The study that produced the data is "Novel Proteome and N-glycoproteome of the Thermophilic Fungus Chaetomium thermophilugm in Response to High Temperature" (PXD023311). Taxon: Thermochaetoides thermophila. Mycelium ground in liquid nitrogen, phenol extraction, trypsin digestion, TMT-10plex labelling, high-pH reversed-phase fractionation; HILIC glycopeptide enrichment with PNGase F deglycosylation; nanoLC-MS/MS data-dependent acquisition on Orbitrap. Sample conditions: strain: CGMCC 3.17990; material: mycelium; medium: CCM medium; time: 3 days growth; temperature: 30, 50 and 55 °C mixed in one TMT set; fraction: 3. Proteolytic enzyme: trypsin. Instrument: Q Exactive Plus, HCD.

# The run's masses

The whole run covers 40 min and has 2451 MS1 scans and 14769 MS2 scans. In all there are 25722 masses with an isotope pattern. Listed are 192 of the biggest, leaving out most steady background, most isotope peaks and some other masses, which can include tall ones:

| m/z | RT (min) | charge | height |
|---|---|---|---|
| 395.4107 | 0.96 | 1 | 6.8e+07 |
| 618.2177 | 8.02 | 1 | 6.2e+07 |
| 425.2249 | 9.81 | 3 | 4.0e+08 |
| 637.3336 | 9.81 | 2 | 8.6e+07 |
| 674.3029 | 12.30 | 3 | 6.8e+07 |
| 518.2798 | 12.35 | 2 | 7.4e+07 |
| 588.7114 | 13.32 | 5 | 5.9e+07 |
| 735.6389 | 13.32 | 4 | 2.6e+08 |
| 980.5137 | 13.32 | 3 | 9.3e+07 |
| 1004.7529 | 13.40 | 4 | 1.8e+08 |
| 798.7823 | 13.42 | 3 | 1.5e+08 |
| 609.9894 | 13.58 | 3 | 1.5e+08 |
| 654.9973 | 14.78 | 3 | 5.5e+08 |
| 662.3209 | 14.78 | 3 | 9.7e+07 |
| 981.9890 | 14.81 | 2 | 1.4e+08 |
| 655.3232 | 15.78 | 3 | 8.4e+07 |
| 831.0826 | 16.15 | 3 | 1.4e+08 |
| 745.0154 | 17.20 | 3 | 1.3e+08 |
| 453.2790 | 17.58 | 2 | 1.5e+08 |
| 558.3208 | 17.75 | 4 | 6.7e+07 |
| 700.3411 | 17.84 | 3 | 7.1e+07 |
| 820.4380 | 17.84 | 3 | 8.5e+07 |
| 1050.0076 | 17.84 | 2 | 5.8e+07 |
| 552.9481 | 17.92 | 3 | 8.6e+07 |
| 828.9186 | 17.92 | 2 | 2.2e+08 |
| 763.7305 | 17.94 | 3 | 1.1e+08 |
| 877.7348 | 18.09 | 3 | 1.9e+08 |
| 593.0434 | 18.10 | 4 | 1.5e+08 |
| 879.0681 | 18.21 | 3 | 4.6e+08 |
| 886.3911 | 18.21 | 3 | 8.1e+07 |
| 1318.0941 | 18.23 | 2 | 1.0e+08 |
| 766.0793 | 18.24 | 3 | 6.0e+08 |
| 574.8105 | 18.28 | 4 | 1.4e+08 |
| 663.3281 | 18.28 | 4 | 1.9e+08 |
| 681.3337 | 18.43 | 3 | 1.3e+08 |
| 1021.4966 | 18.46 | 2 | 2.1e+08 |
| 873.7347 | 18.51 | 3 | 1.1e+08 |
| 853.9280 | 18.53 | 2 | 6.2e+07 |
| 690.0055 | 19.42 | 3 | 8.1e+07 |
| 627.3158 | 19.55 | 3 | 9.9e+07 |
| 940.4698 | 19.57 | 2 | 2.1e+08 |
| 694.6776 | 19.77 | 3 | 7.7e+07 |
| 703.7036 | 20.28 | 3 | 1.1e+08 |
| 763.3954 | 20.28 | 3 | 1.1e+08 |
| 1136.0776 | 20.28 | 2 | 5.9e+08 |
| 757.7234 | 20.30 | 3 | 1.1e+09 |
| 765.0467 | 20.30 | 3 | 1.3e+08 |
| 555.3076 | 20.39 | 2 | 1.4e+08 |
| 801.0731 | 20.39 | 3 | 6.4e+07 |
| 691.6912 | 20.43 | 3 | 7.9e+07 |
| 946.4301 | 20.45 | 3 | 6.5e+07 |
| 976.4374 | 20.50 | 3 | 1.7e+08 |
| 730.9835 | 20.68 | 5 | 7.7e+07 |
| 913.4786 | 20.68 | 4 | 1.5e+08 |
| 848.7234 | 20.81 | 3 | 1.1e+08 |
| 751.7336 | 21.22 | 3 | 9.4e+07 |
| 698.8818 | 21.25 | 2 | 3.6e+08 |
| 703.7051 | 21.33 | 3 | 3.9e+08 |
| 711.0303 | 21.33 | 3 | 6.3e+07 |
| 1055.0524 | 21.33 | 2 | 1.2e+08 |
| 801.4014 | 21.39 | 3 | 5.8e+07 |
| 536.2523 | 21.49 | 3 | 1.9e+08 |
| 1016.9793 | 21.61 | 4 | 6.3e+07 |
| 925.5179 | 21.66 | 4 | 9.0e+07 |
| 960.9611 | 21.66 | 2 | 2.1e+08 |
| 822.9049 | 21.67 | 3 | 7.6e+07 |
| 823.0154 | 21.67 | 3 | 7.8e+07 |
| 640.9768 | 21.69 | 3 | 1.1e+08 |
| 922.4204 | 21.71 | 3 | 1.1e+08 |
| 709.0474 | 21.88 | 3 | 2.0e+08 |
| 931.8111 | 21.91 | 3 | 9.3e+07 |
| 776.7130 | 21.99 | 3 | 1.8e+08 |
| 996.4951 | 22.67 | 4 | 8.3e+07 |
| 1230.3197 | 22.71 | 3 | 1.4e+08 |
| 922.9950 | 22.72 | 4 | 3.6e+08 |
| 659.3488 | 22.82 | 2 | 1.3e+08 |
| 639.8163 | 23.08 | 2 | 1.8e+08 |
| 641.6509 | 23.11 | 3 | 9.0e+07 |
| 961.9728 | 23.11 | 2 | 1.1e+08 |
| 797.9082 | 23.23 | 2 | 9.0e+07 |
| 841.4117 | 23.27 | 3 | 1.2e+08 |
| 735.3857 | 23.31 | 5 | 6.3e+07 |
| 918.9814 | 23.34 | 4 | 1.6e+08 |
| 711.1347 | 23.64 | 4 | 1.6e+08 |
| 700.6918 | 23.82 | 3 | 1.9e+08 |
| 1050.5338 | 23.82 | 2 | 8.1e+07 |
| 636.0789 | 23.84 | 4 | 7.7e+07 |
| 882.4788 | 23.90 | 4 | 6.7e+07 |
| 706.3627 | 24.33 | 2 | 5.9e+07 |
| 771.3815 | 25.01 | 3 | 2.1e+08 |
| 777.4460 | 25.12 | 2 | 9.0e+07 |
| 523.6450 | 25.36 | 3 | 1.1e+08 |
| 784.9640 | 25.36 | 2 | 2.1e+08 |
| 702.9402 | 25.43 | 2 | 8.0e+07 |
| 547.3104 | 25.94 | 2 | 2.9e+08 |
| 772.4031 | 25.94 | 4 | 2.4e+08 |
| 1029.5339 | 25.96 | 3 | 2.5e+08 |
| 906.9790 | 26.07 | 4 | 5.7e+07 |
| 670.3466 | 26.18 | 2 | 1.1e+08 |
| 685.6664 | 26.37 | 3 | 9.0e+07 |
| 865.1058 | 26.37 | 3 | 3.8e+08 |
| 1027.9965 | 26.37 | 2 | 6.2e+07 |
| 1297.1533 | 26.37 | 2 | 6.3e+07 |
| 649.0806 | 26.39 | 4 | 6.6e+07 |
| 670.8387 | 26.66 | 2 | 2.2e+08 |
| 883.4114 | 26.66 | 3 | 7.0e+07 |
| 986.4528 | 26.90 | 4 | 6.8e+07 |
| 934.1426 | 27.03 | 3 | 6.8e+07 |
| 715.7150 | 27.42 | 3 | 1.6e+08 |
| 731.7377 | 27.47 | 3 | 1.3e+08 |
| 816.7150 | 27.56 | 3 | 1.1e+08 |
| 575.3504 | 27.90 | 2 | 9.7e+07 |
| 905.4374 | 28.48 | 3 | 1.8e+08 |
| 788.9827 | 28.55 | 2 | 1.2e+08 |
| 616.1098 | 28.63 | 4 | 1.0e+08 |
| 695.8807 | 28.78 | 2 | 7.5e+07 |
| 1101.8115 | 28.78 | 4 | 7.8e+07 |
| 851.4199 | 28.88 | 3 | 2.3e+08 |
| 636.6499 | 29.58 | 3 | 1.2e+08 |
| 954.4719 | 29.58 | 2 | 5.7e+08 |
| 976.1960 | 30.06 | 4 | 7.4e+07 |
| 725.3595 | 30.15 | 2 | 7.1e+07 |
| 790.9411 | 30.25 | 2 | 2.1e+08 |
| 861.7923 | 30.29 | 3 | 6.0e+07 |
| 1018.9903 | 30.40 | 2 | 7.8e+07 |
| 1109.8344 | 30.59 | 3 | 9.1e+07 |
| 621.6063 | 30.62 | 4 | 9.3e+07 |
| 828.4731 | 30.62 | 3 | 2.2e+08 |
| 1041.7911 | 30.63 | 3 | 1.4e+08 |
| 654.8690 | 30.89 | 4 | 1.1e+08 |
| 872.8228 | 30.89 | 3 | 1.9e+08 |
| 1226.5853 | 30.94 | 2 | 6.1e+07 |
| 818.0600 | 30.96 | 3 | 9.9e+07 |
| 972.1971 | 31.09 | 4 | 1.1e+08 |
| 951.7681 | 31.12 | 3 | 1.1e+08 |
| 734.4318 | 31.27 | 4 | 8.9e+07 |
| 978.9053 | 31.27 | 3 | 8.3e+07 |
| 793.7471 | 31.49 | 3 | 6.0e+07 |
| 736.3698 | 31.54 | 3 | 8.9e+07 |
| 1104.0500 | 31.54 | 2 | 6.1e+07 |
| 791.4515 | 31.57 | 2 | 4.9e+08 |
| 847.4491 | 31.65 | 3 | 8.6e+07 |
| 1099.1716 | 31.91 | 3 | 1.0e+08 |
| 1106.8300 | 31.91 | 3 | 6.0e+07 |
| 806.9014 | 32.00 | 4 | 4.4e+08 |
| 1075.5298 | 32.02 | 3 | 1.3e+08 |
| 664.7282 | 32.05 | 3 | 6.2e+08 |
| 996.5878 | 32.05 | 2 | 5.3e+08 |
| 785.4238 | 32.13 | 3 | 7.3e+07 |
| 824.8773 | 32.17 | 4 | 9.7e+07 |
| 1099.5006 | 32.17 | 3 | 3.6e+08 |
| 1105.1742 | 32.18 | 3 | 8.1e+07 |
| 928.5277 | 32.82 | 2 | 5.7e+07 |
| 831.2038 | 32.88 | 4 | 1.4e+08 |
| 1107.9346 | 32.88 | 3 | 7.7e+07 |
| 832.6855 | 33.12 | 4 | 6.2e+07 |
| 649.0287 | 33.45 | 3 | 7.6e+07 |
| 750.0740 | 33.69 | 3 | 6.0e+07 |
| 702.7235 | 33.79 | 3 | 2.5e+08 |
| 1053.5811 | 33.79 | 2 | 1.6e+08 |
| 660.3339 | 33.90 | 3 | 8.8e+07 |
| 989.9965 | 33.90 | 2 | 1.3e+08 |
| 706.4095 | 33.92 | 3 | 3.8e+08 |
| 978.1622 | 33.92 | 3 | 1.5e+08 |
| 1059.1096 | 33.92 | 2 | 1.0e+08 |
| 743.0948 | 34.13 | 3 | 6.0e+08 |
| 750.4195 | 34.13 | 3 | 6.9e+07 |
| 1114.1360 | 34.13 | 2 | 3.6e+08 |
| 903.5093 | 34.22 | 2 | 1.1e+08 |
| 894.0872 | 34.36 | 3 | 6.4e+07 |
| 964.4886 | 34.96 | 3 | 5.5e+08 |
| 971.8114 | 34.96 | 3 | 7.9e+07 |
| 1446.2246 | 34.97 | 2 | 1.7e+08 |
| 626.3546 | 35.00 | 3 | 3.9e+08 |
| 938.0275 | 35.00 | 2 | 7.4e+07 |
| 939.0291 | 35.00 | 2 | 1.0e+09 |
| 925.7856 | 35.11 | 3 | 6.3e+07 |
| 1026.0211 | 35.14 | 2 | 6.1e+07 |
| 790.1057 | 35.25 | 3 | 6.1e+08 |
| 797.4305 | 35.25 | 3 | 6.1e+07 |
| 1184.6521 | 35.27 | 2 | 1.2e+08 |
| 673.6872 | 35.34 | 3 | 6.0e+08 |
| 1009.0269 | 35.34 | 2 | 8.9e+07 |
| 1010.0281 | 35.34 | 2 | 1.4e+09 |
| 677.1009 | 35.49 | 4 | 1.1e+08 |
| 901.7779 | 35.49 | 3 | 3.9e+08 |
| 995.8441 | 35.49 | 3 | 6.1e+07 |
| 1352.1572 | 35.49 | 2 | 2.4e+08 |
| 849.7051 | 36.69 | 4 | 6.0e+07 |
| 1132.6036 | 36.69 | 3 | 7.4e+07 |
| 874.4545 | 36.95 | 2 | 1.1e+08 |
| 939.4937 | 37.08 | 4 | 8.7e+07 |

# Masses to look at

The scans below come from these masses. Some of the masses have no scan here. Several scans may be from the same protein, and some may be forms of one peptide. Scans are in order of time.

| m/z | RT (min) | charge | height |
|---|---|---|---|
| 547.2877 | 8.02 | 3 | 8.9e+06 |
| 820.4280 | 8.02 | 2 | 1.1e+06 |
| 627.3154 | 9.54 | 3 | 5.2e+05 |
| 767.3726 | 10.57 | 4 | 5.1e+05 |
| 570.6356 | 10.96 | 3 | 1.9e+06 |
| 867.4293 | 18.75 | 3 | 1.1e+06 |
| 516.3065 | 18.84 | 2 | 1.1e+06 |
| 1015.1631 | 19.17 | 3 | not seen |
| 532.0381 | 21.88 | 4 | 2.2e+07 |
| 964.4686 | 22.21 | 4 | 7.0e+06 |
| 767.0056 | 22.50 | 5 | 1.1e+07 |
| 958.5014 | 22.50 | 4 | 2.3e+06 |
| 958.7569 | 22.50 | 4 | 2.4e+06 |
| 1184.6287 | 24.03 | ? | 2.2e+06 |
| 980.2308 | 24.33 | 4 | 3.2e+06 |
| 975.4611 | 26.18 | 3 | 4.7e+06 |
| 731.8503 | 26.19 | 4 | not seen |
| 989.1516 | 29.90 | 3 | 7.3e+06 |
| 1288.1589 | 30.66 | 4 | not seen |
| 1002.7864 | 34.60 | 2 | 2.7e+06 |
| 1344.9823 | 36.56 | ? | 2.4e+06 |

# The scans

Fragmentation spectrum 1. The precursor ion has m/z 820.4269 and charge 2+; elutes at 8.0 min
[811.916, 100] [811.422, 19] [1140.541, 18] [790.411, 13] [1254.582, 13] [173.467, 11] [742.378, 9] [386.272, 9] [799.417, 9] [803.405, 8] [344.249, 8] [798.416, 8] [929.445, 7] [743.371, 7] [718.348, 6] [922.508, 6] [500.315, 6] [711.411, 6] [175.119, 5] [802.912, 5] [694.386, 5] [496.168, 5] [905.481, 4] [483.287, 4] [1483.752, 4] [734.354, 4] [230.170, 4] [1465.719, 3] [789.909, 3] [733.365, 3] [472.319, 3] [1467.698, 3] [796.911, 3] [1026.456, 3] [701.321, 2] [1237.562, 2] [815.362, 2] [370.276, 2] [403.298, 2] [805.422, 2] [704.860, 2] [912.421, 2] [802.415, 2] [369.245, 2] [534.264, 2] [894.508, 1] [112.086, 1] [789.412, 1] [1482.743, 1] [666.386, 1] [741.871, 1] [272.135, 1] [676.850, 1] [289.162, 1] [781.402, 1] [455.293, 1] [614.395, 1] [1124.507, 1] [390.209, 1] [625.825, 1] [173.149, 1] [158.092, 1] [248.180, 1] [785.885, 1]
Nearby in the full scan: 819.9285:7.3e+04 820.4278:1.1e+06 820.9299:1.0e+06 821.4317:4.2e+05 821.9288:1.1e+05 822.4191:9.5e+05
Ion assignments: y1 +R 175.119, y3 +GG 289.162, y4 +T 390.209, y6 +GS 534.264, y8 +PS 718.348, y10 +PN 929.445, y12 +PN 1140.541, y13 +N 1254.582, b1 +(+229.16)-R 386.272, b2 +N 500.315, b4 +PN 711.411, b6 +PN 922.508, b10(2+) 625.825, b12(2+) +TG 704.860, b13(2+) +G 733.365, y1-NH3 158.092, y3-NH3 272.135, y8-NH3 701.321, y9-NH3 815.362, y10-NH3 912.421, y11-NH3 1026.456, y13-NH3 1237.562, b2-NH3 483.287, b4-NH3 694.386, b6-NH3 905.481, a2 472.319, a6 894.508, prec-H2O(2+) 811.422, prec-NH3(2+) 811.916, imm. R-NH3 112.086, tag ion 230.170
Possible sequences: {"(+229.16)-RNPNPNPSGSTGGR": "99%"}
From: 2,4-dienoyl-CoA reductase [(3E)-enoyl-CoA-producing] (CTHT_0030520, G0S3T0, Chaetomium thermophilum)

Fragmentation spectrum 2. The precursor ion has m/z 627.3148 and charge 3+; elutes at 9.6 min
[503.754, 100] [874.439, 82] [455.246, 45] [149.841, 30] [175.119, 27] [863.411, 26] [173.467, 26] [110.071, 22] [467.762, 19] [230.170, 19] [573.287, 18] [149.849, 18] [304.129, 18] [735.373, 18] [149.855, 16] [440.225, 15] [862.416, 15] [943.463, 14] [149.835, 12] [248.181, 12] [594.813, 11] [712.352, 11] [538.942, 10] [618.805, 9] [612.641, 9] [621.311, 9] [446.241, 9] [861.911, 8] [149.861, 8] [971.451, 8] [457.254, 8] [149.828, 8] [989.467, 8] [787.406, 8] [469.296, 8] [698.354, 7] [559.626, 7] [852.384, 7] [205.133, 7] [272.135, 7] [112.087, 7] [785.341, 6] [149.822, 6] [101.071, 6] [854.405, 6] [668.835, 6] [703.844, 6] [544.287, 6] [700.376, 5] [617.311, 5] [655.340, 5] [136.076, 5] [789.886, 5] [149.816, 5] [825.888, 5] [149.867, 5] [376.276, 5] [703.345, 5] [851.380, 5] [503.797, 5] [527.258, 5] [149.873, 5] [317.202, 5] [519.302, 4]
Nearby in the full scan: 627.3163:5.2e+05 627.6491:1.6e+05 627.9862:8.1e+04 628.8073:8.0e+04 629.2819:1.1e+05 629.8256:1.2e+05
Ion assignments: y1 +R 175.119, y4 +PGQ 457.254, y5 +S 544.287, y7 +GV 700.376, y8 +S 787.406, y9 +S 874.439, y10 +N(+0.98) 989.467, y11(2+) +R 573.287, b1 +(+229.16)-S 317.202, b3 +TT 519.302, b5 +TD 735.373, b6(2+) +R 446.241, b7(2+) +N(+0.98) 503.754, b11(2+) 668.835, b12(2+) +S 712.352, y4-NH3 440.225, y5-NH3 527.258, y10-H2O 971.451, b12-H2O(2+) 703.345, prec-H2O(3+) 621.311, DR internal 272.135, imm. Q 101.071, imm. R-NH3 112.087, tag ion 230.170, b12-H2O(2+) iso1 703.844
Possible sequences: {"(+229.16)-STTTDRN(+0.98)SSGVSPGQR": "99%"}
From: Uncharacterized protein (CTHT_0059590, G0SET0, Chaetomium thermophilum)

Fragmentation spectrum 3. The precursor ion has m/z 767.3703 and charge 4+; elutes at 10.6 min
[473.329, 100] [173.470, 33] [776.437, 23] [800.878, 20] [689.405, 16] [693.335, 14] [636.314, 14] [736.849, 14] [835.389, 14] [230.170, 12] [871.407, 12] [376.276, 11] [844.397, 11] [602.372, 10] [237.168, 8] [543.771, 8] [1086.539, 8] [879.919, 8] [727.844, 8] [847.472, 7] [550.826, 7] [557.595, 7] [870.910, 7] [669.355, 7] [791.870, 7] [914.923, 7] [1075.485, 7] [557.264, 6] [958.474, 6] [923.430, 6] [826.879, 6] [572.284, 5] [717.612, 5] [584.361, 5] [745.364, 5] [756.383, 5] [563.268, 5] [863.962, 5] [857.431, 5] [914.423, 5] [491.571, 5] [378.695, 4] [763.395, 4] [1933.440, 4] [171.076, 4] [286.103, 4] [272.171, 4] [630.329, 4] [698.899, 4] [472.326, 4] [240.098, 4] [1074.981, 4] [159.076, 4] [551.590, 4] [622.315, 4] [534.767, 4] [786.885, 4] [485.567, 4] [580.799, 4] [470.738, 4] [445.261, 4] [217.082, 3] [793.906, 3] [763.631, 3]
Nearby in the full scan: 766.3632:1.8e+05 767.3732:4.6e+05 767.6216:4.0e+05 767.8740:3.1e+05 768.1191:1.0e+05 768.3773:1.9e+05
Ion assignments: y1 +K(+229.16) 376.276, y2 +P 473.329, y2(2+) 237.168, y3 +E 602.372, y4 +S 689.405, y5 +S 776.437, y6 +A 847.472, b2 +(+229.16)-SQ 445.261, b4 +SH 669.355, b5 +S 756.383, b5(2+) 378.695, b6 +T 857.431, b7 +T 958.474, b8 +Q 1086.539, b8(2+) 543.771, b9(2+) +G 572.284, b10(2+) +Q 636.314, b11(2+) +N 693.335, b12(2+) +S 736.849, b13(2+) +Q 800.878, b14(2+) +S 844.397, b15(2+) +A 879.919, b16(2+) +S 923.430, b19(2+) +STD 1074.981, y3-H2O 584.361, b7-H2O(2+) 470.738, b8-H2O(2+) 534.767, b12-H2O(2+) 727.844, b13-H2O(2+) 791.870, b14-H2O(2+) 835.389, b15-H2O(2+) 870.910, b15-NH3(2+) 871.407, b16-H2O(2+) 914.423, b16-NH3(2+) 914.923, SA internal 159.076, TD internal 217.082, tag ion 230.170, b19(2+) iso1 1075.485
Possible sequences: {"(+229.16)-SQSHSTTQGQNSQSASSTDAASSEPK(+229.16)": "99%"}
From: Uncharacterized protein (CTHT_0069540, G0SHC5, Chaetomium thermophilum)

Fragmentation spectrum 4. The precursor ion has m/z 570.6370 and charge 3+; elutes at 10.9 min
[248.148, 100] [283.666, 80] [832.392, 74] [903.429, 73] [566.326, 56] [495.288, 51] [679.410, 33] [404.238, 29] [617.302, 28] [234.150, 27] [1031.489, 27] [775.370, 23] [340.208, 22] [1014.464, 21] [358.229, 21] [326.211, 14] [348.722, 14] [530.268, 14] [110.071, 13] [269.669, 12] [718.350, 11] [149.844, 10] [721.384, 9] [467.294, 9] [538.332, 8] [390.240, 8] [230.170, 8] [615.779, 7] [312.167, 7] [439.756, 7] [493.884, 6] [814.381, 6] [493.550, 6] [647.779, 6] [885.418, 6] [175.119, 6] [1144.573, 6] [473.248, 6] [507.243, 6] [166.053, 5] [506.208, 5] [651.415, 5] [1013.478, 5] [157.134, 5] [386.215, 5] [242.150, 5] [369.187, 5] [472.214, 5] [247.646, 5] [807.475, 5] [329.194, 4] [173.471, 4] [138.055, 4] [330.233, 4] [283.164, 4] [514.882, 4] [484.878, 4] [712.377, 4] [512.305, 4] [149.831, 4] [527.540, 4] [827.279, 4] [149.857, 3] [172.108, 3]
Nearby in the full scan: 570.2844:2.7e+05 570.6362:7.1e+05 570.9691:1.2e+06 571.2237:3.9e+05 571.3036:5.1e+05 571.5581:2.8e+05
Ion assignments: y1 +R 175.119, y3 +PG 329.194, y4 +G 386.215, y5 +S 473.248, y6 +G 530.268, y7 +S 617.302, y8 +T 718.350, y9 +G 775.370, y10 +G 832.392, y11 +A 903.429, y12 +Q 1031.489, y13 +L 1144.573, b2 +(+229.16)-GA 358.229, b3 +H 495.288, b3(2+) 248.148, b4 +A 566.326, b4(2+) 283.666, b5 +L 679.410, b5(2+) 340.208, b6 +Q 807.475, b6(2+) 404.238, b7(2+) +A 439.756, y3-NH3 312.167, y4-NH3 369.187, y10-H2O 814.381, y11-H2O 885.418, y12-H2O 1013.478, y12-NH3 1014.464, y12-H2O(2+) 507.243, a2 330.233, a3 467.294, a4 538.332, a5 651.415, LQ internal 242.150, imm. H 110.071, tag ion 230.170
Possible sequences: {"(+229.16)-GAHALQAGGTSGSGPGR": "99%"}
From: GTP-binding protein (CTHT_0008620, G0S038, Chaetomium thermophilum)

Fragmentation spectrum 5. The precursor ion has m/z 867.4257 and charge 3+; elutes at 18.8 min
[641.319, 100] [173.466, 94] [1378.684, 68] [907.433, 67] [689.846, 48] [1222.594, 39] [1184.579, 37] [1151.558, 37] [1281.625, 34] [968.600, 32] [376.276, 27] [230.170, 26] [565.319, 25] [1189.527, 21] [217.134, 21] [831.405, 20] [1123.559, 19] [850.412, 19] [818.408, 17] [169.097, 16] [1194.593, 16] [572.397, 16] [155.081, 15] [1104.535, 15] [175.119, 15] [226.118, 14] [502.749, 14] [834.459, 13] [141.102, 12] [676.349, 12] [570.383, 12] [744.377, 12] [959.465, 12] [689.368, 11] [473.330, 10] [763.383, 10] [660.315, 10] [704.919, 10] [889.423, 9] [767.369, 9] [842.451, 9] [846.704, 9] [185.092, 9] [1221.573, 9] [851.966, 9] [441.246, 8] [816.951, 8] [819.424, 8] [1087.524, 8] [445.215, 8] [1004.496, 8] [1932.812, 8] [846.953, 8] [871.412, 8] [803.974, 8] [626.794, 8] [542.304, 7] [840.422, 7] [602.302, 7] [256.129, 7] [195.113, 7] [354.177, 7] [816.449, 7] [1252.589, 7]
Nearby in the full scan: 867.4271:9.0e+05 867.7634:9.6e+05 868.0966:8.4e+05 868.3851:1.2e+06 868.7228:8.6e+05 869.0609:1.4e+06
Ion assignments: y1 +R 175.119, y7 602.302, y9 +AA 744.377, y10 +S 831.405, y11 +Q 959.465, y12 +Q 1087.524, y13 +P 1184.579, y14 +P 1281.625, y14(2+) 641.319, y15 +P 1378.684, y15(2+) 689.846, b6 676.349, b7 +S 763.383, b8 +S 850.412, b9 +G 907.433, b10 +P 1004.496, b11 +F 1151.558, b12 +A 1222.594, b9-H2O 889.423, a11 1123.559, a12 1194.593, AP-CO internal 141.102, GP internal 155.081, AP internal 169.097, PP internal 195.113, PQ internal 226.118, PQQ internal 354.177, tag ion 230.170
Possible sequences: {"(+229.16)-SGTGGSSSGPFAPPPQQSAAAAGGGNR": "99%"}
From: Mso1 N-terminal domain-containing protein (CTHT_0061660, G0SFD5, Chaetomium thermophilum)

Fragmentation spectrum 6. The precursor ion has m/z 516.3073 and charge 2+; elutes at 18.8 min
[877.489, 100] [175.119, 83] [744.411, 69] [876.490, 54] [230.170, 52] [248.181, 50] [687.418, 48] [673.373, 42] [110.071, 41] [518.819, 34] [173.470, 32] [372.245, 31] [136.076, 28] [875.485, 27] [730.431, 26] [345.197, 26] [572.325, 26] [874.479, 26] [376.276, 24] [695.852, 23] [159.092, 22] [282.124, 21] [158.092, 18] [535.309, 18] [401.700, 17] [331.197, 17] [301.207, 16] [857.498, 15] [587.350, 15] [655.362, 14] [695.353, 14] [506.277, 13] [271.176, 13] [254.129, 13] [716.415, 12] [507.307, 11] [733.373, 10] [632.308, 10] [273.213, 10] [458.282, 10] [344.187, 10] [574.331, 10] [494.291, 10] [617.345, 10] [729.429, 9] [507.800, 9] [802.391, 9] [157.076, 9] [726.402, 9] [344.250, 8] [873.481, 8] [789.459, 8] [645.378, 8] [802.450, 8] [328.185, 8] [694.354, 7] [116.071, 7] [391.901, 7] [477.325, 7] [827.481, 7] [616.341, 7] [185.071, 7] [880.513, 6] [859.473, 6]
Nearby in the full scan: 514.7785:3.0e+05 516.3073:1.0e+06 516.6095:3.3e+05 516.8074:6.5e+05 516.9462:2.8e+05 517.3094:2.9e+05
Ion assignments: y1 +R 175.119, y5 574.331, y6 +L 687.418, b1 +(+229.16)-D 345.197, b2 +L 458.282, b3 +N 572.325, b4 +T 673.373, b5 +A 744.411, b6 +I 857.498, y1-NH3 158.092, y2-NH3 271.176, b4-H2O 655.362, b5-H2O 726.402, a4 645.378, a5 716.415, tag ion 230.170
Possible sequences: {"(+229.16)-DLNTAIR": "99%"}
From: aldehyde dehydrogenase (NAD(+)) (CTHT_0006570, G0RYG1, Chaetomium thermophilum)

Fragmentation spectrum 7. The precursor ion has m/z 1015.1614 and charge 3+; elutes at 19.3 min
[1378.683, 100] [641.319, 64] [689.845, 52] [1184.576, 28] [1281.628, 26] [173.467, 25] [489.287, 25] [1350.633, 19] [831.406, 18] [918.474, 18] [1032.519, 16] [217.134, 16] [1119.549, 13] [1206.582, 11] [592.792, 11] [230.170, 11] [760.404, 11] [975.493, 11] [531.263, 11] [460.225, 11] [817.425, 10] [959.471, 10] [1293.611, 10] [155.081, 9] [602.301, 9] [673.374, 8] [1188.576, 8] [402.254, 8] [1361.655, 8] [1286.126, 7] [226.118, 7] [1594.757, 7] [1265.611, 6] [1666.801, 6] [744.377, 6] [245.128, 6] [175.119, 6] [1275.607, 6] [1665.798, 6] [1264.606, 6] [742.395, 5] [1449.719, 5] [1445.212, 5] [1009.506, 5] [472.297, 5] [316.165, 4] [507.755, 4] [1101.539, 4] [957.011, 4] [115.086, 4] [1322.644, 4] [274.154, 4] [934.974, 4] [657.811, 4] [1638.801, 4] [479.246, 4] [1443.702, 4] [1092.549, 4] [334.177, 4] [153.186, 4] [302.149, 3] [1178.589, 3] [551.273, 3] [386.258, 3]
Relative to scan 5, the neutral mass is about 443.21 Da heavier. Recurring here: scan 5's y9, y10, y11, y13, y14, y14(2+), y15 and y15(2+). Moved by the same mass: that scan's b6 to 1119.549 (b11 here), b7 to 1206.582 (b12 here), b8 to 1293.611 (b13 here), b9 to 1350.633 (b14 here), b11 to 1594.757 (b16 here).
Ion assignments: y1 +R 175.119, y5 460.225, y6 +A 531.263, y7 +A 602.301, y9 +AA 744.377, y10 +S 831.406, y11 +Q 959.471, y13 +PQ 1184.576, y13(2+) 592.792, y14 +P 1281.628, y14(2+) 641.319, y15 +P 1378.683, y15(2+) 689.845, y16 +A 1449.719, b2 +(+229.16)-TA 402.254, b3 +S 489.287, b5 +PS 673.374, b6 +S 760.404, b7 +G 817.425, b8 +T 918.474, b9 +G 975.493, b10 +G 1032.519, b11 +S 1119.549, b12 +S 1206.582, b13 +S 1293.611, b14 +G 1350.633, b16 +PF 1594.757, b17 +A 1665.798, y14-NH3 1264.606, y15-NH3 1361.655, b6-H2O 742.395, b11-H2O 1101.539, b12-H2O 1188.576, b13-H2O 1275.607, a12 1178.589, a13 1265.611, a14 1322.644, GP internal 155.081, PF-CO internal 217.134, PQ internal 226.118, PF internal 245.128, GPF internal 302.149, PFA internal 316.165, tag ion 230.170, b17 iso1 1666.801
Possible sequences: {"(+229.16)-TASPSSGTGGSSSGPFAPPPQQSAAAAGGGNR": "99%"}
From: Mso1 N-terminal domain-containing protein (CTHT_0061660, G0SFD5, Chaetomium thermophilum)

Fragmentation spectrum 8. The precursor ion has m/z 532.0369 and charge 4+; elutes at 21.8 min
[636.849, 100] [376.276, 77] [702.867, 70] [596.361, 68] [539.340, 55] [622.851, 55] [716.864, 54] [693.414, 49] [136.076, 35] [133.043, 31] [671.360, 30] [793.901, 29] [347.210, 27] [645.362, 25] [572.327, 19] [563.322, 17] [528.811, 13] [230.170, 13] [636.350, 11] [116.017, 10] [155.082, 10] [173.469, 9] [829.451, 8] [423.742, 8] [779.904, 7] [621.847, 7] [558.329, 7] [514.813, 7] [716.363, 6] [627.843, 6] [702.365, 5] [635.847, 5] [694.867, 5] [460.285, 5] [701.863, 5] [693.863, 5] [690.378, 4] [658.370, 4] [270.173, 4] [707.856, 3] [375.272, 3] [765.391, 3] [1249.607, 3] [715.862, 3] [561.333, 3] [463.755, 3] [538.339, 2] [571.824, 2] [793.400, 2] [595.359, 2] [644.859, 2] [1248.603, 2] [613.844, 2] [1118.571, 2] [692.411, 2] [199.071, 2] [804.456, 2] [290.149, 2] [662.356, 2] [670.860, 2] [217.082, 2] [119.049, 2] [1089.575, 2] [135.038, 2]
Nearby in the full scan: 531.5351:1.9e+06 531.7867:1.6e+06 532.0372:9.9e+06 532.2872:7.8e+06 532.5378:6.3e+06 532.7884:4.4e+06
Ion assignments: y1 +K(+229.16) 376.276, y2 +Y 539.340, y2(2+) 270.173, b13(2+) 693.863, b15(2+) +EA 793.901, b7-H2O 765.391, imm. Y 136.076, tag ion 230.170
Possible sequences: {"RLEATDPSVFRGGEAYK(+229.16)": "40%"}
From: Large ribosomal subunit protein mL38 (CTHT_0028920, G0S7V2, Chaetomium thermophilum), if the peptide is right

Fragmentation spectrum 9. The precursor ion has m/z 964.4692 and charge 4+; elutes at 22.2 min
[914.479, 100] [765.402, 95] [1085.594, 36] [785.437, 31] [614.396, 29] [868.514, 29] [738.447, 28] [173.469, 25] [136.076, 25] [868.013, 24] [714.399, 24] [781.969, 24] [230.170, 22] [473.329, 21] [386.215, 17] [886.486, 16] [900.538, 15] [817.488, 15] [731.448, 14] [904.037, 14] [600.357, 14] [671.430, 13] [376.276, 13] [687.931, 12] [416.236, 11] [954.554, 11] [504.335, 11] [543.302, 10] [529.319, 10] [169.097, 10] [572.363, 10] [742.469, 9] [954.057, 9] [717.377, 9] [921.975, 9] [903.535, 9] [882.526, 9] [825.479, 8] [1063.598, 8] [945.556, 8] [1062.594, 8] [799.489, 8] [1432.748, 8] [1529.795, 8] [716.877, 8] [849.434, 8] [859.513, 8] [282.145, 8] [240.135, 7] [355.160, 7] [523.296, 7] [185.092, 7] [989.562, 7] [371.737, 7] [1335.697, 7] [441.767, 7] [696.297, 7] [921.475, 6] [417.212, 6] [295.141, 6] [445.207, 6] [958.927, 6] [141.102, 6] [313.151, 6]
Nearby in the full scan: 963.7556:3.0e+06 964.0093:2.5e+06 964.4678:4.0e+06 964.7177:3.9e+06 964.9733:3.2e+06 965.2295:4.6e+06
Ion assignments: y1 +K(+229.16) 376.276, y2 +Q 504.335, y4 +PH 738.447, y5 +S 825.479, y7 +PY 1085.594, y7(2+) 543.302, y9 +SY 1335.697, y10 +P 1432.748, y10(2+) 716.877, y11 +P 1529.795, y11(2+) 765.402, y14(2+) +PSQ 921.475, b2 +(+229.16)-AD 416.236, b3 +L 529.319, b4 +A 600.357, b5 +N 714.399, b6 +A 785.437, b7 +E 914.479, a4 572.363, a7 886.486, PS internal 185.092, PPS internal 282.145, QSP-H2O internal 295.141, QSP internal 313.151, PPSY internal 445.207, imm. Y 136.076, tag ion 230.170, y10(2+) iso1 717.377, y14(2+) iso1 921.975
Possible sequences: {"(+229.16)-ADLANAEPPSADNN(+0.98)STQSPSQPPSYPYSPHQK(+229.16)": "25%", "(+229.16)-ADLANAEPPSADN(+0.98)NSTQSPSQPPSYPYSPHQK(+229.16)": "25%", "(+229.16)-ADLANAEPPSADNNSTQSPSQPPSYPYSPHQK(+229.16) isolated at M+1": "25%", "(+229.16)-ADLANAEPPSADNNSTQ(+0.98)SPSQPPSYPYSPHQK(+229.16)": "5%"}
From: GTP-binding protein (CTHT_0008620, G0S038, Chaetomium thermophilum)

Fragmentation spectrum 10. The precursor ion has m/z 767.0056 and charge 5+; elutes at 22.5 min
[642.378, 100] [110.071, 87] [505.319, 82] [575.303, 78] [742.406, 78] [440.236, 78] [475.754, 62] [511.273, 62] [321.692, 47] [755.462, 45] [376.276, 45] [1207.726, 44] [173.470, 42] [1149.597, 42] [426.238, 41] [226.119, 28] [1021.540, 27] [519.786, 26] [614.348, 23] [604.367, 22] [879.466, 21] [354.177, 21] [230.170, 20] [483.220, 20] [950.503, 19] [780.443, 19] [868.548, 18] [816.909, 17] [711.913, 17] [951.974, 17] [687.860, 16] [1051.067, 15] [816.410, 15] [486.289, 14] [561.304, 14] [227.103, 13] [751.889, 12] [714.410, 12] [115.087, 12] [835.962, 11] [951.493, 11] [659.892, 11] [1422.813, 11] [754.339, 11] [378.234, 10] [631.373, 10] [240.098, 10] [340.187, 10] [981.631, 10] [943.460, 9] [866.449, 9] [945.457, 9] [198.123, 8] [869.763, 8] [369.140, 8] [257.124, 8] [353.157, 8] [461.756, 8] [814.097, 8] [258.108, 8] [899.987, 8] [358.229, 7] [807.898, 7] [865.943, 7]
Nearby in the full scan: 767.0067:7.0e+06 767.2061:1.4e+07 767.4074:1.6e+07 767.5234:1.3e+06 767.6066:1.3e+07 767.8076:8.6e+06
Ion assignments: y1 +K(+229.16) 376.276, y2 +E 505.319, y3 +H 642.378, y3(2+) 321.692, y4 +L 755.462, y4(2+) 378.234, y5 +L 868.548, y6 +L 981.631, y8 +PE 1207.726, y8(2+) 604.367, y10 +SQ 1422.813, y10(2+) 711.913, y11(2+) +H 780.443, y16(2+) 1051.067, b1 +(+229.16)-Q 358.229, b2 +Q 486.289, b3 +Q 614.348, b4 +Q 742.406, b5 +H 879.466, b5(2+) 440.236, b6 +A 950.503, b6(2+) 475.754, b7 +A 1021.540, b7(2+) 511.273, b8 +Q 1149.597, b8(2+) 575.303, b10(2+) +PQ 687.860, b11(2+) +Q 751.889, b12(2+) +E 816.410, b13(2+) +V 865.943, b15(2+) +GD 951.974, y12-NH3(2+) 835.962, y13-NH3(2+) 899.987, b12-NH3(2+) 807.898, b15-NH3(2+) 943.460, a4 714.410, QP-CO internal 198.123, QP internal 226.119, PE internal 227.103, QE-H2O internal 240.098, QQ internal 257.124, QE internal 258.108, PEL internal 340.187, QHS internal 353.157, QPQ internal 354.177, PQQE internal 483.220, imm. H 110.071, tag ion 230.170, b12(2+) iso1 816.909, b13(2+) iso1 866.449
Possible sequences: {"(+229.16)-QQQQHAAQPQQEVGDLQQHSQPELLLHEK(+229.16)": "99%"}
From: SANT SWI3, ADA2, N-coR and TFIIIB'' DNA-binding domain-containing protein (CTHT_0012090, G0S124, Chaetomium thermophilum)

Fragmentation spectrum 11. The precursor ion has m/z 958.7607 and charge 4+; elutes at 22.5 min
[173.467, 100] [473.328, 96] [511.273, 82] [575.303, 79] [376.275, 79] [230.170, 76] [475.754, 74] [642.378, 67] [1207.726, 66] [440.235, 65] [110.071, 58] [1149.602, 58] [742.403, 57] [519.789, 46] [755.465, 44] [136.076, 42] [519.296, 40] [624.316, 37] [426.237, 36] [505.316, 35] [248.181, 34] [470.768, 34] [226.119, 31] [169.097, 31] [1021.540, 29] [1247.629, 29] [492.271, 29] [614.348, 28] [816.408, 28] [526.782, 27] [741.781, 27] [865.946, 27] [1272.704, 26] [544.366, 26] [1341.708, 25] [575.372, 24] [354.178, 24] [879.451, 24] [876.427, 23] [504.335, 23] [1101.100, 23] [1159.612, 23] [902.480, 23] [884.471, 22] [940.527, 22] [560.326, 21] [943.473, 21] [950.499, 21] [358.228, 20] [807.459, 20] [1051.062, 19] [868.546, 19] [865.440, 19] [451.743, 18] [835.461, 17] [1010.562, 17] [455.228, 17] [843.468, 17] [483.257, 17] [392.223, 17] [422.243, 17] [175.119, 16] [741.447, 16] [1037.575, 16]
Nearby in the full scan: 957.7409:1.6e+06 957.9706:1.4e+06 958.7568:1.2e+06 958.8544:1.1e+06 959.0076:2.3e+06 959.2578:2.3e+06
Ion assignments: y1 +K(+229.16) 376.275, y2 +E 505.316, y3 +H 642.378, y4 +L 755.465, y5 +L 868.546, y8 +PEL 1207.726, y16(2+) 1051.062, y21(2+) 1341.708, b1 +(+229.16)-Q 358.228, b3 +QQ 614.348, b4 +Q 742.403, b5(2+) +H 440.235, b6 +A 950.499, b6(2+) 475.754, b7 +A 1021.540, b7(2+) 511.273, b8 +Q 1149.602, b8(2+) 575.303, b12(2+) 816.408, b13(2+) +V 865.946, y12-H2O(2+) 835.461, QP internal 226.119, QPQ internal 354.178, imm. H 110.071, tag ion 230.170
Possible sequences: {"(+229.16)-QQQQHAAQPQQEVGDLQQHSQPELLLHEK(+229.16) isolated at M+1": "98%"}
From: SANT SWI3, ADA2, N-coR and TFIIIB'' DNA-binding domain-containing protein (CTHT_0012090, G0S124, Chaetomium thermophilum)

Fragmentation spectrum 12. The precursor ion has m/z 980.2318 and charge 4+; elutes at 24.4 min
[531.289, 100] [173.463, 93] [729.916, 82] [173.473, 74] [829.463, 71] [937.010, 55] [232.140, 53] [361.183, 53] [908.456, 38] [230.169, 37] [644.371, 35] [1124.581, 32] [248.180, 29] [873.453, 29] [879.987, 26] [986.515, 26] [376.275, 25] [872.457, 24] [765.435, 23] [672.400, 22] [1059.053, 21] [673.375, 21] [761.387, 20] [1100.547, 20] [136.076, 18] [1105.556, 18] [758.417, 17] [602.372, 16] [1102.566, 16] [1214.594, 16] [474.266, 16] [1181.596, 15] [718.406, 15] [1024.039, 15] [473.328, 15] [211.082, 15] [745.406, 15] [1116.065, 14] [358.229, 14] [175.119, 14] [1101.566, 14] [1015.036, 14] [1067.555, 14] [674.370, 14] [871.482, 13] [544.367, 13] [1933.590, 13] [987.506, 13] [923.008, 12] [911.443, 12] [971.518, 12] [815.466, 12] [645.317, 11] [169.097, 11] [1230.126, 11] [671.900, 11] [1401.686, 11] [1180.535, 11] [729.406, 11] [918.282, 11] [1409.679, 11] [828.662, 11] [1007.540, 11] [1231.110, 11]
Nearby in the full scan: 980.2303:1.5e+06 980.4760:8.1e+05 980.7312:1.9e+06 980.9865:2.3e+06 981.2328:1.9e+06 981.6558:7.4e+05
Ion assignments: -
Possible sequences: unidentified

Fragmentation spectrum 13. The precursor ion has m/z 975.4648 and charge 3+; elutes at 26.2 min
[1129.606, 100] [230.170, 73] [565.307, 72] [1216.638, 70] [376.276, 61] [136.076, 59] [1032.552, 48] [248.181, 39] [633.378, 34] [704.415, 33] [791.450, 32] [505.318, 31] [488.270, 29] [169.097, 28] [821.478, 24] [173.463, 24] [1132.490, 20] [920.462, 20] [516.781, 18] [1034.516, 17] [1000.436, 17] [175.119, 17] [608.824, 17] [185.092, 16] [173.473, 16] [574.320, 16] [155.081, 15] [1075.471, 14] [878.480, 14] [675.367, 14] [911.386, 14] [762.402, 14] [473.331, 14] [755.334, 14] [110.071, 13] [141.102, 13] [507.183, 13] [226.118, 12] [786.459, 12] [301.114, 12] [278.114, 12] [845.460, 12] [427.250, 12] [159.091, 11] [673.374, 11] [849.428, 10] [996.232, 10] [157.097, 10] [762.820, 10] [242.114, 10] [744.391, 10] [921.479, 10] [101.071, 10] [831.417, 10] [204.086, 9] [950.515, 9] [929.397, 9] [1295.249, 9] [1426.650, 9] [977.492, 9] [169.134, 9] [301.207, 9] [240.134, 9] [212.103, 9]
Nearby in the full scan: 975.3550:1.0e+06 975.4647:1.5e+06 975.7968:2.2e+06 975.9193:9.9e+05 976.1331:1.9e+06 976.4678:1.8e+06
Ion assignments: y1 +K(+229.16) 376.276, y2 +E 505.318, y3 +Q 633.378, y4 +A 704.415, y5 +S 791.450, y6 +S 878.480, y7(2+) +P 488.270, y8 +G 1032.552, y8(2+) 516.781, y9 +P 1129.606, y9(2+) 565.307, y10 +S 1216.638, y10(2+) 608.824, b1 +(+229.16)-A 301.207, b9 1075.471, b10 +G 1132.490, b3-H3PO4 427.250, b4-H3PO4 574.320, b5-H3PO4 675.367, b5-H2O 755.334, b6-H3PO4 762.402, b7-H3PO4 849.428, b7-H2O 929.397, b8-H3PO4 920.462, b8-H2O 1000.436, b9-H3PO4 977.492, b10-H3PO4 1034.516, b13-H3PO4 1426.650, PG internal 155.081, SP-CO internal 157.097, SP internal 185.092, SPG internal 242.114, YN internal 278.114, NDA internal 301.114, imm. Q 101.071, imm. Y 136.076, tag ion 230.170
Possible sequences: {"(+229.16)-AGS(+79.97)FTSSAGGYNDAISPGPSSAQEK(+229.16)": "95%"}
From: Mso1 N-terminal domain-containing protein (CTHT_0061660, G0SFD5, Chaetomium thermophilum)

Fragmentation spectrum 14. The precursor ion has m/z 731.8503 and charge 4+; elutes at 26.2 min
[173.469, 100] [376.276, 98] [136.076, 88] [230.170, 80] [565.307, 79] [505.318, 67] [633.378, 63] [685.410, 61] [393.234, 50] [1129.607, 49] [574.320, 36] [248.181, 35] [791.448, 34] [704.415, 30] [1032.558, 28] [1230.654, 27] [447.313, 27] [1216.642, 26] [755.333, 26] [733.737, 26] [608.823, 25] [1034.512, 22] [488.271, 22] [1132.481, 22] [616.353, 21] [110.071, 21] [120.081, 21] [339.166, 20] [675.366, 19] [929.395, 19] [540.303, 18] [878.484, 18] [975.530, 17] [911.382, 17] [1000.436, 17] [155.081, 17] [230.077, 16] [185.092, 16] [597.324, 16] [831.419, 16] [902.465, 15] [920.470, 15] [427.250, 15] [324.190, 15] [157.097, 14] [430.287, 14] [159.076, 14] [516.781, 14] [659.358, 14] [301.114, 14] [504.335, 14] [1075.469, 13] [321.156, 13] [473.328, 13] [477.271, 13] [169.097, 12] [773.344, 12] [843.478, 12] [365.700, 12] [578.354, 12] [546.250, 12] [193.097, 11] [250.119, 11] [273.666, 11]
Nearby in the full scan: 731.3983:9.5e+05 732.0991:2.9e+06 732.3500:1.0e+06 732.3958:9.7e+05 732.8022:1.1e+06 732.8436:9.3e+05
Same neutral mass as scan 13, in a different charge state and at about the same time. Shared peaks include that scan's y6, y7(2+), y8, y8(2+), y9, y9(2+), y10 and y10(2+).
Ion assignments: y1 +K(+229.16) 376.276, y2 +E 505.318, y3 +Q 633.378, y4 +A 704.415, y5 +S 791.448, y6 +S 878.484, y7 +P 975.530, y7(2+) 488.271, y8 +G 1032.558, y8(2+) 516.781, y9 +P 1129.607, y9(2+) 565.307, y10 +S 1216.642, y10(2+) 608.823, b5 773.344, b9 1075.469, b10 +G 1132.481, y3-NH3 616.353, b3-H3PO4 427.250, b4-H3PO4 574.320, b5-H3PO4 675.366, b5-H2O 755.333, b7-H2O 929.395, b8-H3PO4 920.470, b8-H2O 1000.436, b10-H3PO4 1034.512, PG internal 155.081, SP-CO internal 157.097, SA internal 159.076, SP internal 185.092, ND internal 230.077, NDA internal 301.114, SPGP internal 339.166, imm. F 120.081, imm. Y 136.076, tag ion 230.170
Possible sequences: {"(+229.16)-AGS(+79.97)FTSSAGGYNDAISPGPSSAQEK(+229.16)": "98%"}
From: Mso1 N-terminal domain-containing protein (CTHT_0061660, G0SFD5, Chaetomium thermophilum)

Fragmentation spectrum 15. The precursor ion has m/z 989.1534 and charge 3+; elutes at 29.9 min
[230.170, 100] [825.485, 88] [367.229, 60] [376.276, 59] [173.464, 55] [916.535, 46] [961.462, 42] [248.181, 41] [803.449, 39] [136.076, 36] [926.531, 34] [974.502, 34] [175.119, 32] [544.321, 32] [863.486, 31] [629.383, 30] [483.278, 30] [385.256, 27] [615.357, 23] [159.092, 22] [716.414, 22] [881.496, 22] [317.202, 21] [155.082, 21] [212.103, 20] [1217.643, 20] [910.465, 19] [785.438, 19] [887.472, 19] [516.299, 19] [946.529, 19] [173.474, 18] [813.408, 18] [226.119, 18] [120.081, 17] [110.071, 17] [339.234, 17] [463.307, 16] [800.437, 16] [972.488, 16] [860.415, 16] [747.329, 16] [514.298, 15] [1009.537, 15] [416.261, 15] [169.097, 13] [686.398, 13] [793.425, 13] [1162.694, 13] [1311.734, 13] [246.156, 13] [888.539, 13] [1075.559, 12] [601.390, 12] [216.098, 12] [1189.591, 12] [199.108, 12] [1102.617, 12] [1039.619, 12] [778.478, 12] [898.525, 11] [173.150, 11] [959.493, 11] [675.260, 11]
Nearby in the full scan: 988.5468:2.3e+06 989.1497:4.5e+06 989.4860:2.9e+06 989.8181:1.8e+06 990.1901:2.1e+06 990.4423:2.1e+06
Ion assignments: y1 +R 175.119, y2 +A 246.156, y4 +AV 416.261, y6 +GA 544.321, y7 +A 615.357, y8 +A 686.398, y9 +N 800.437, y10 +S 887.472, y11 +S 974.502, y12 +T 1075.559, y13 +N 1189.591, b4 516.299, b5 +L 629.383, b6 +S 716.414, b7 +S 803.449, b8 +L 916.535, b9 +W 1102.617, b10 +D 1217.643, b7-H2O 785.438, b8-H2O 898.525, a5 601.390, a8 888.539, imm. W 159.092, tag ion 230.170
Possible sequences: {"(+229.16)-GATGLSSLWDNNNTNNTSSNAAGAAVAR isolated at M+2": "70%", "(+229.16)-GATGLSSLWDNNN(+0.98)TNNTSSNAAGAAVAR isolated at M+1": "10%", "(+229.16)-GATGLSSLWDNN(+0.98)NTNNTSSNAAGAAVAR isolated at M+1": "5%", "(+229.16)-GATGLSSLWDNNNTN(+0.98)NTSSNAAGAAVAR isolated at M+1": "5%"}
From: Mso1 N-terminal domain-containing protein (CTHT_0061660, G0SFD5, Chaetomium thermophilum)

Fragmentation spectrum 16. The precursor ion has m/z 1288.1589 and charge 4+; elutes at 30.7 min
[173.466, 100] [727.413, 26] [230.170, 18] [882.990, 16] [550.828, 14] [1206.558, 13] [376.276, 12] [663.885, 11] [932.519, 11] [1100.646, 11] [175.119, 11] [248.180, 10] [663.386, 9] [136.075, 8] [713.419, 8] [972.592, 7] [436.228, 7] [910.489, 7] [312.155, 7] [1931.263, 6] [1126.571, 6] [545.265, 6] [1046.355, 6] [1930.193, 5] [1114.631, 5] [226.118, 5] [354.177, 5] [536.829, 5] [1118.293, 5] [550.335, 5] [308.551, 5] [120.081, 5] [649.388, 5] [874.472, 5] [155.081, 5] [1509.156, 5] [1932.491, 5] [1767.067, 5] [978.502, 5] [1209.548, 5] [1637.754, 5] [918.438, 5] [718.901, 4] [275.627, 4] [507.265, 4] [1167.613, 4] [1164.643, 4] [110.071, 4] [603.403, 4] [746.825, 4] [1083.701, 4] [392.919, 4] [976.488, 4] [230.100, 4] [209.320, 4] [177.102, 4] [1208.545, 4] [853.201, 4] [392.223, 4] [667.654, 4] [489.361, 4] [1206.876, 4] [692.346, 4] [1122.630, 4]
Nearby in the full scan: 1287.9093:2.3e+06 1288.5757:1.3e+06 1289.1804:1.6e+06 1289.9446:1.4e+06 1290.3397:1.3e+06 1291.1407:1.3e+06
Ion assignments: y1 +K(+229.16) 376.276, y3 +SS 550.335, y6 +SLC(+57.02) 910.489, y8 +TD 1126.571, b4 972.592, b5 +Q 1100.646, b5(2+) 550.828, b7(2+) +PQ 663.386, b8(2+) +Q 727.413, b11(2+) +PVD 882.990, b12(2+) +V 932.519, b16(2+) 1122.630, b8-NH3(2+) 718.901, b11-NH3(2+) 874.472, PVD internal 312.155, QQP internal 354.177, imm. H 110.071, tag ion 230.170, b7(2+) iso1 663.885
Possible sequences: {"(+229.16)-K(+229.16)EQQQPQQPVDVPGLLPSSHWASIPVENEDDDTDSLC(+57.02)SSK(+229.16) isolated at M+1": "80%", "(+229.16)-K(+229.16)EQQQPQQPVDVPGLLPSSHWASIPVEN(+0.98)EDDDTDSLC(+57.02)SSK(+229.16)": "10%"}
From: Methyltransferase-like protein (CTHT_0004390, G0RZV9, Chaetomium thermophilum)

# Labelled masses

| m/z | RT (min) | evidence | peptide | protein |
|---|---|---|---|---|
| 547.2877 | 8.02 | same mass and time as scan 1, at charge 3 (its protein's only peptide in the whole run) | (+229.16)-RNPNPNPSGSTGGR | 2,4-dienoyl-CoA reductase [(3E)-enoyl-CoA-producing] (G0S3T0) (rests on one peptide) |
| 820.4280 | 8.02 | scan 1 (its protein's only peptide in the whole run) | (+229.16)-RNPNPNPSGSTGGR | 2,4-dienoyl-CoA reductase [(3E)-enoyl-CoA-producing] (G0S3T0) (rests on one peptide) |
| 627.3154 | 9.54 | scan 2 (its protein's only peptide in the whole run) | (+229.16)-STTTDRN(+0.98)SSGVSPGQR | Uncharacterized protein (G0SET0) (rests on one peptide) |
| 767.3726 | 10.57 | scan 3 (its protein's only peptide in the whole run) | (+229.16)-SQSHSTTQGQNSQSASSTDAASSEPK(+229.16) | Uncharacterized protein (G0SHC5) (rests on one peptide) |
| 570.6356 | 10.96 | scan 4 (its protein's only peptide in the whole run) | (+229.16)-GAHALQAGGTSGSGPGR | GTP-binding protein (G0S038) (rests on one peptide) |
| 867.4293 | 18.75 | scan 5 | (+229.16)-SGTGGSSSGPFAPPPQQSAAAAGGGNR | Mso1 N-terminal domain-containing protein (G0SFD5) |
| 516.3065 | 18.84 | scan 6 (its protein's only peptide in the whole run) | (+229.16)-DLNTAIR | aldehyde dehydrogenase (NAD(+)) (G0RYG1) (rests on one peptide) |
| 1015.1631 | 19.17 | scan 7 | (+229.16)-TASPSSGTGGSSSGPFAPPPQQSAAAAGGGNR | Mso1 N-terminal domain-containing protein (G0SFD5) |
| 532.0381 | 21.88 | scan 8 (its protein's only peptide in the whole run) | RLEATDPSVFRGGEAYK(+229.16) (only a guess) | Large ribosomal subunit protein mL38 (G0S7V2), if the peptide is right (rests on one peptide) |
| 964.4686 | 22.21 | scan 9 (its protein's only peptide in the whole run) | (+229.16)-ADLANAEPPSADNN(+0.98)STQSPSQPPSYPYSPHQK(+229.16) (uncertain) | GTP-binding protein (G0S038) (rests on one peptide) |
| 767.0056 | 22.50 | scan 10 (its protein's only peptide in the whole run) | (+229.16)-QQQQHAAQPQQEVGDLQQHSQPELLLHEK(+229.16) | SANT SWI3, ADA2, N-coR and TFIIIB'' DNA-binding domain-containing protein (G0S124) (rests on one peptide) |
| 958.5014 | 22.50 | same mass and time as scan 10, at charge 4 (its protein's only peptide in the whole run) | (+229.16)-QQQQHAAQPQQEVGDLQQHSQPELLLHEK(+229.16) | SANT SWI3, ADA2, N-coR and TFIIIB'' DNA-binding domain-containing protein (G0S124) (rests on one peptide) |
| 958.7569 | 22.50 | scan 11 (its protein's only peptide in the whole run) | (+229.16)-QQQQHAAQPQQEVGDLQQHSQPELLLHEK(+229.16) isolated at M+1 | SANT SWI3, ADA2, N-coR and TFIIIB'' DNA-binding domain-containing protein (G0S124) (rests on one peptide) |
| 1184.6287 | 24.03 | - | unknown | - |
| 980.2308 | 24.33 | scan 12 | unknown | - |
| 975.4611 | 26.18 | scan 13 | (+229.16)-AGS(+79.97)FTSSAGGYNDAISPGPSSAQEK(+229.16) | Mso1 N-terminal domain-containing protein (G0SFD5) |
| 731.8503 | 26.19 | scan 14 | (+229.16)-AGS(+79.97)FTSSAGGYNDAISPGPSSAQEK(+229.16) | Mso1 N-terminal domain-containing protein (G0SFD5) |
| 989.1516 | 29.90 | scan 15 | (+229.16)-GATGLSSLWDNNNTNNTSSNAAGAAVAR isolated at M+2 (uncertain) | Mso1 N-terminal domain-containing protein (G0SFD5) |
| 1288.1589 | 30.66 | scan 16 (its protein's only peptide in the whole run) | (+229.16)-K(+229.16)EQQQPQQPVDVPGLLPSSHWASIPVENEDDDTDSLC(+57.02)SSK(+229.16) isolated at M+1 (uncertain) | Methyltransferase-like protein (G0RZV9) (rests on one peptide) |
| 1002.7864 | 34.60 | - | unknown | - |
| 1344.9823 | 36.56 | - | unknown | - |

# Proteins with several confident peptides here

- Scans 4 and 9: 2 peptides of GTP-binding protein (CTHT_0008620, G0S038, Chaetomium thermophilum). These scans cover residues 175-206 and 277-293 of its 315 residues.
- Scans 5, 7, 13, 14 and 15: 4 peptides of Mso1 N-terminal domain-containing protein (CTHT_0061660, G0SFD5, Chaetomium thermophilum). These scans cover residues 79-106, 136-160 and 171-202 of its 259 residues.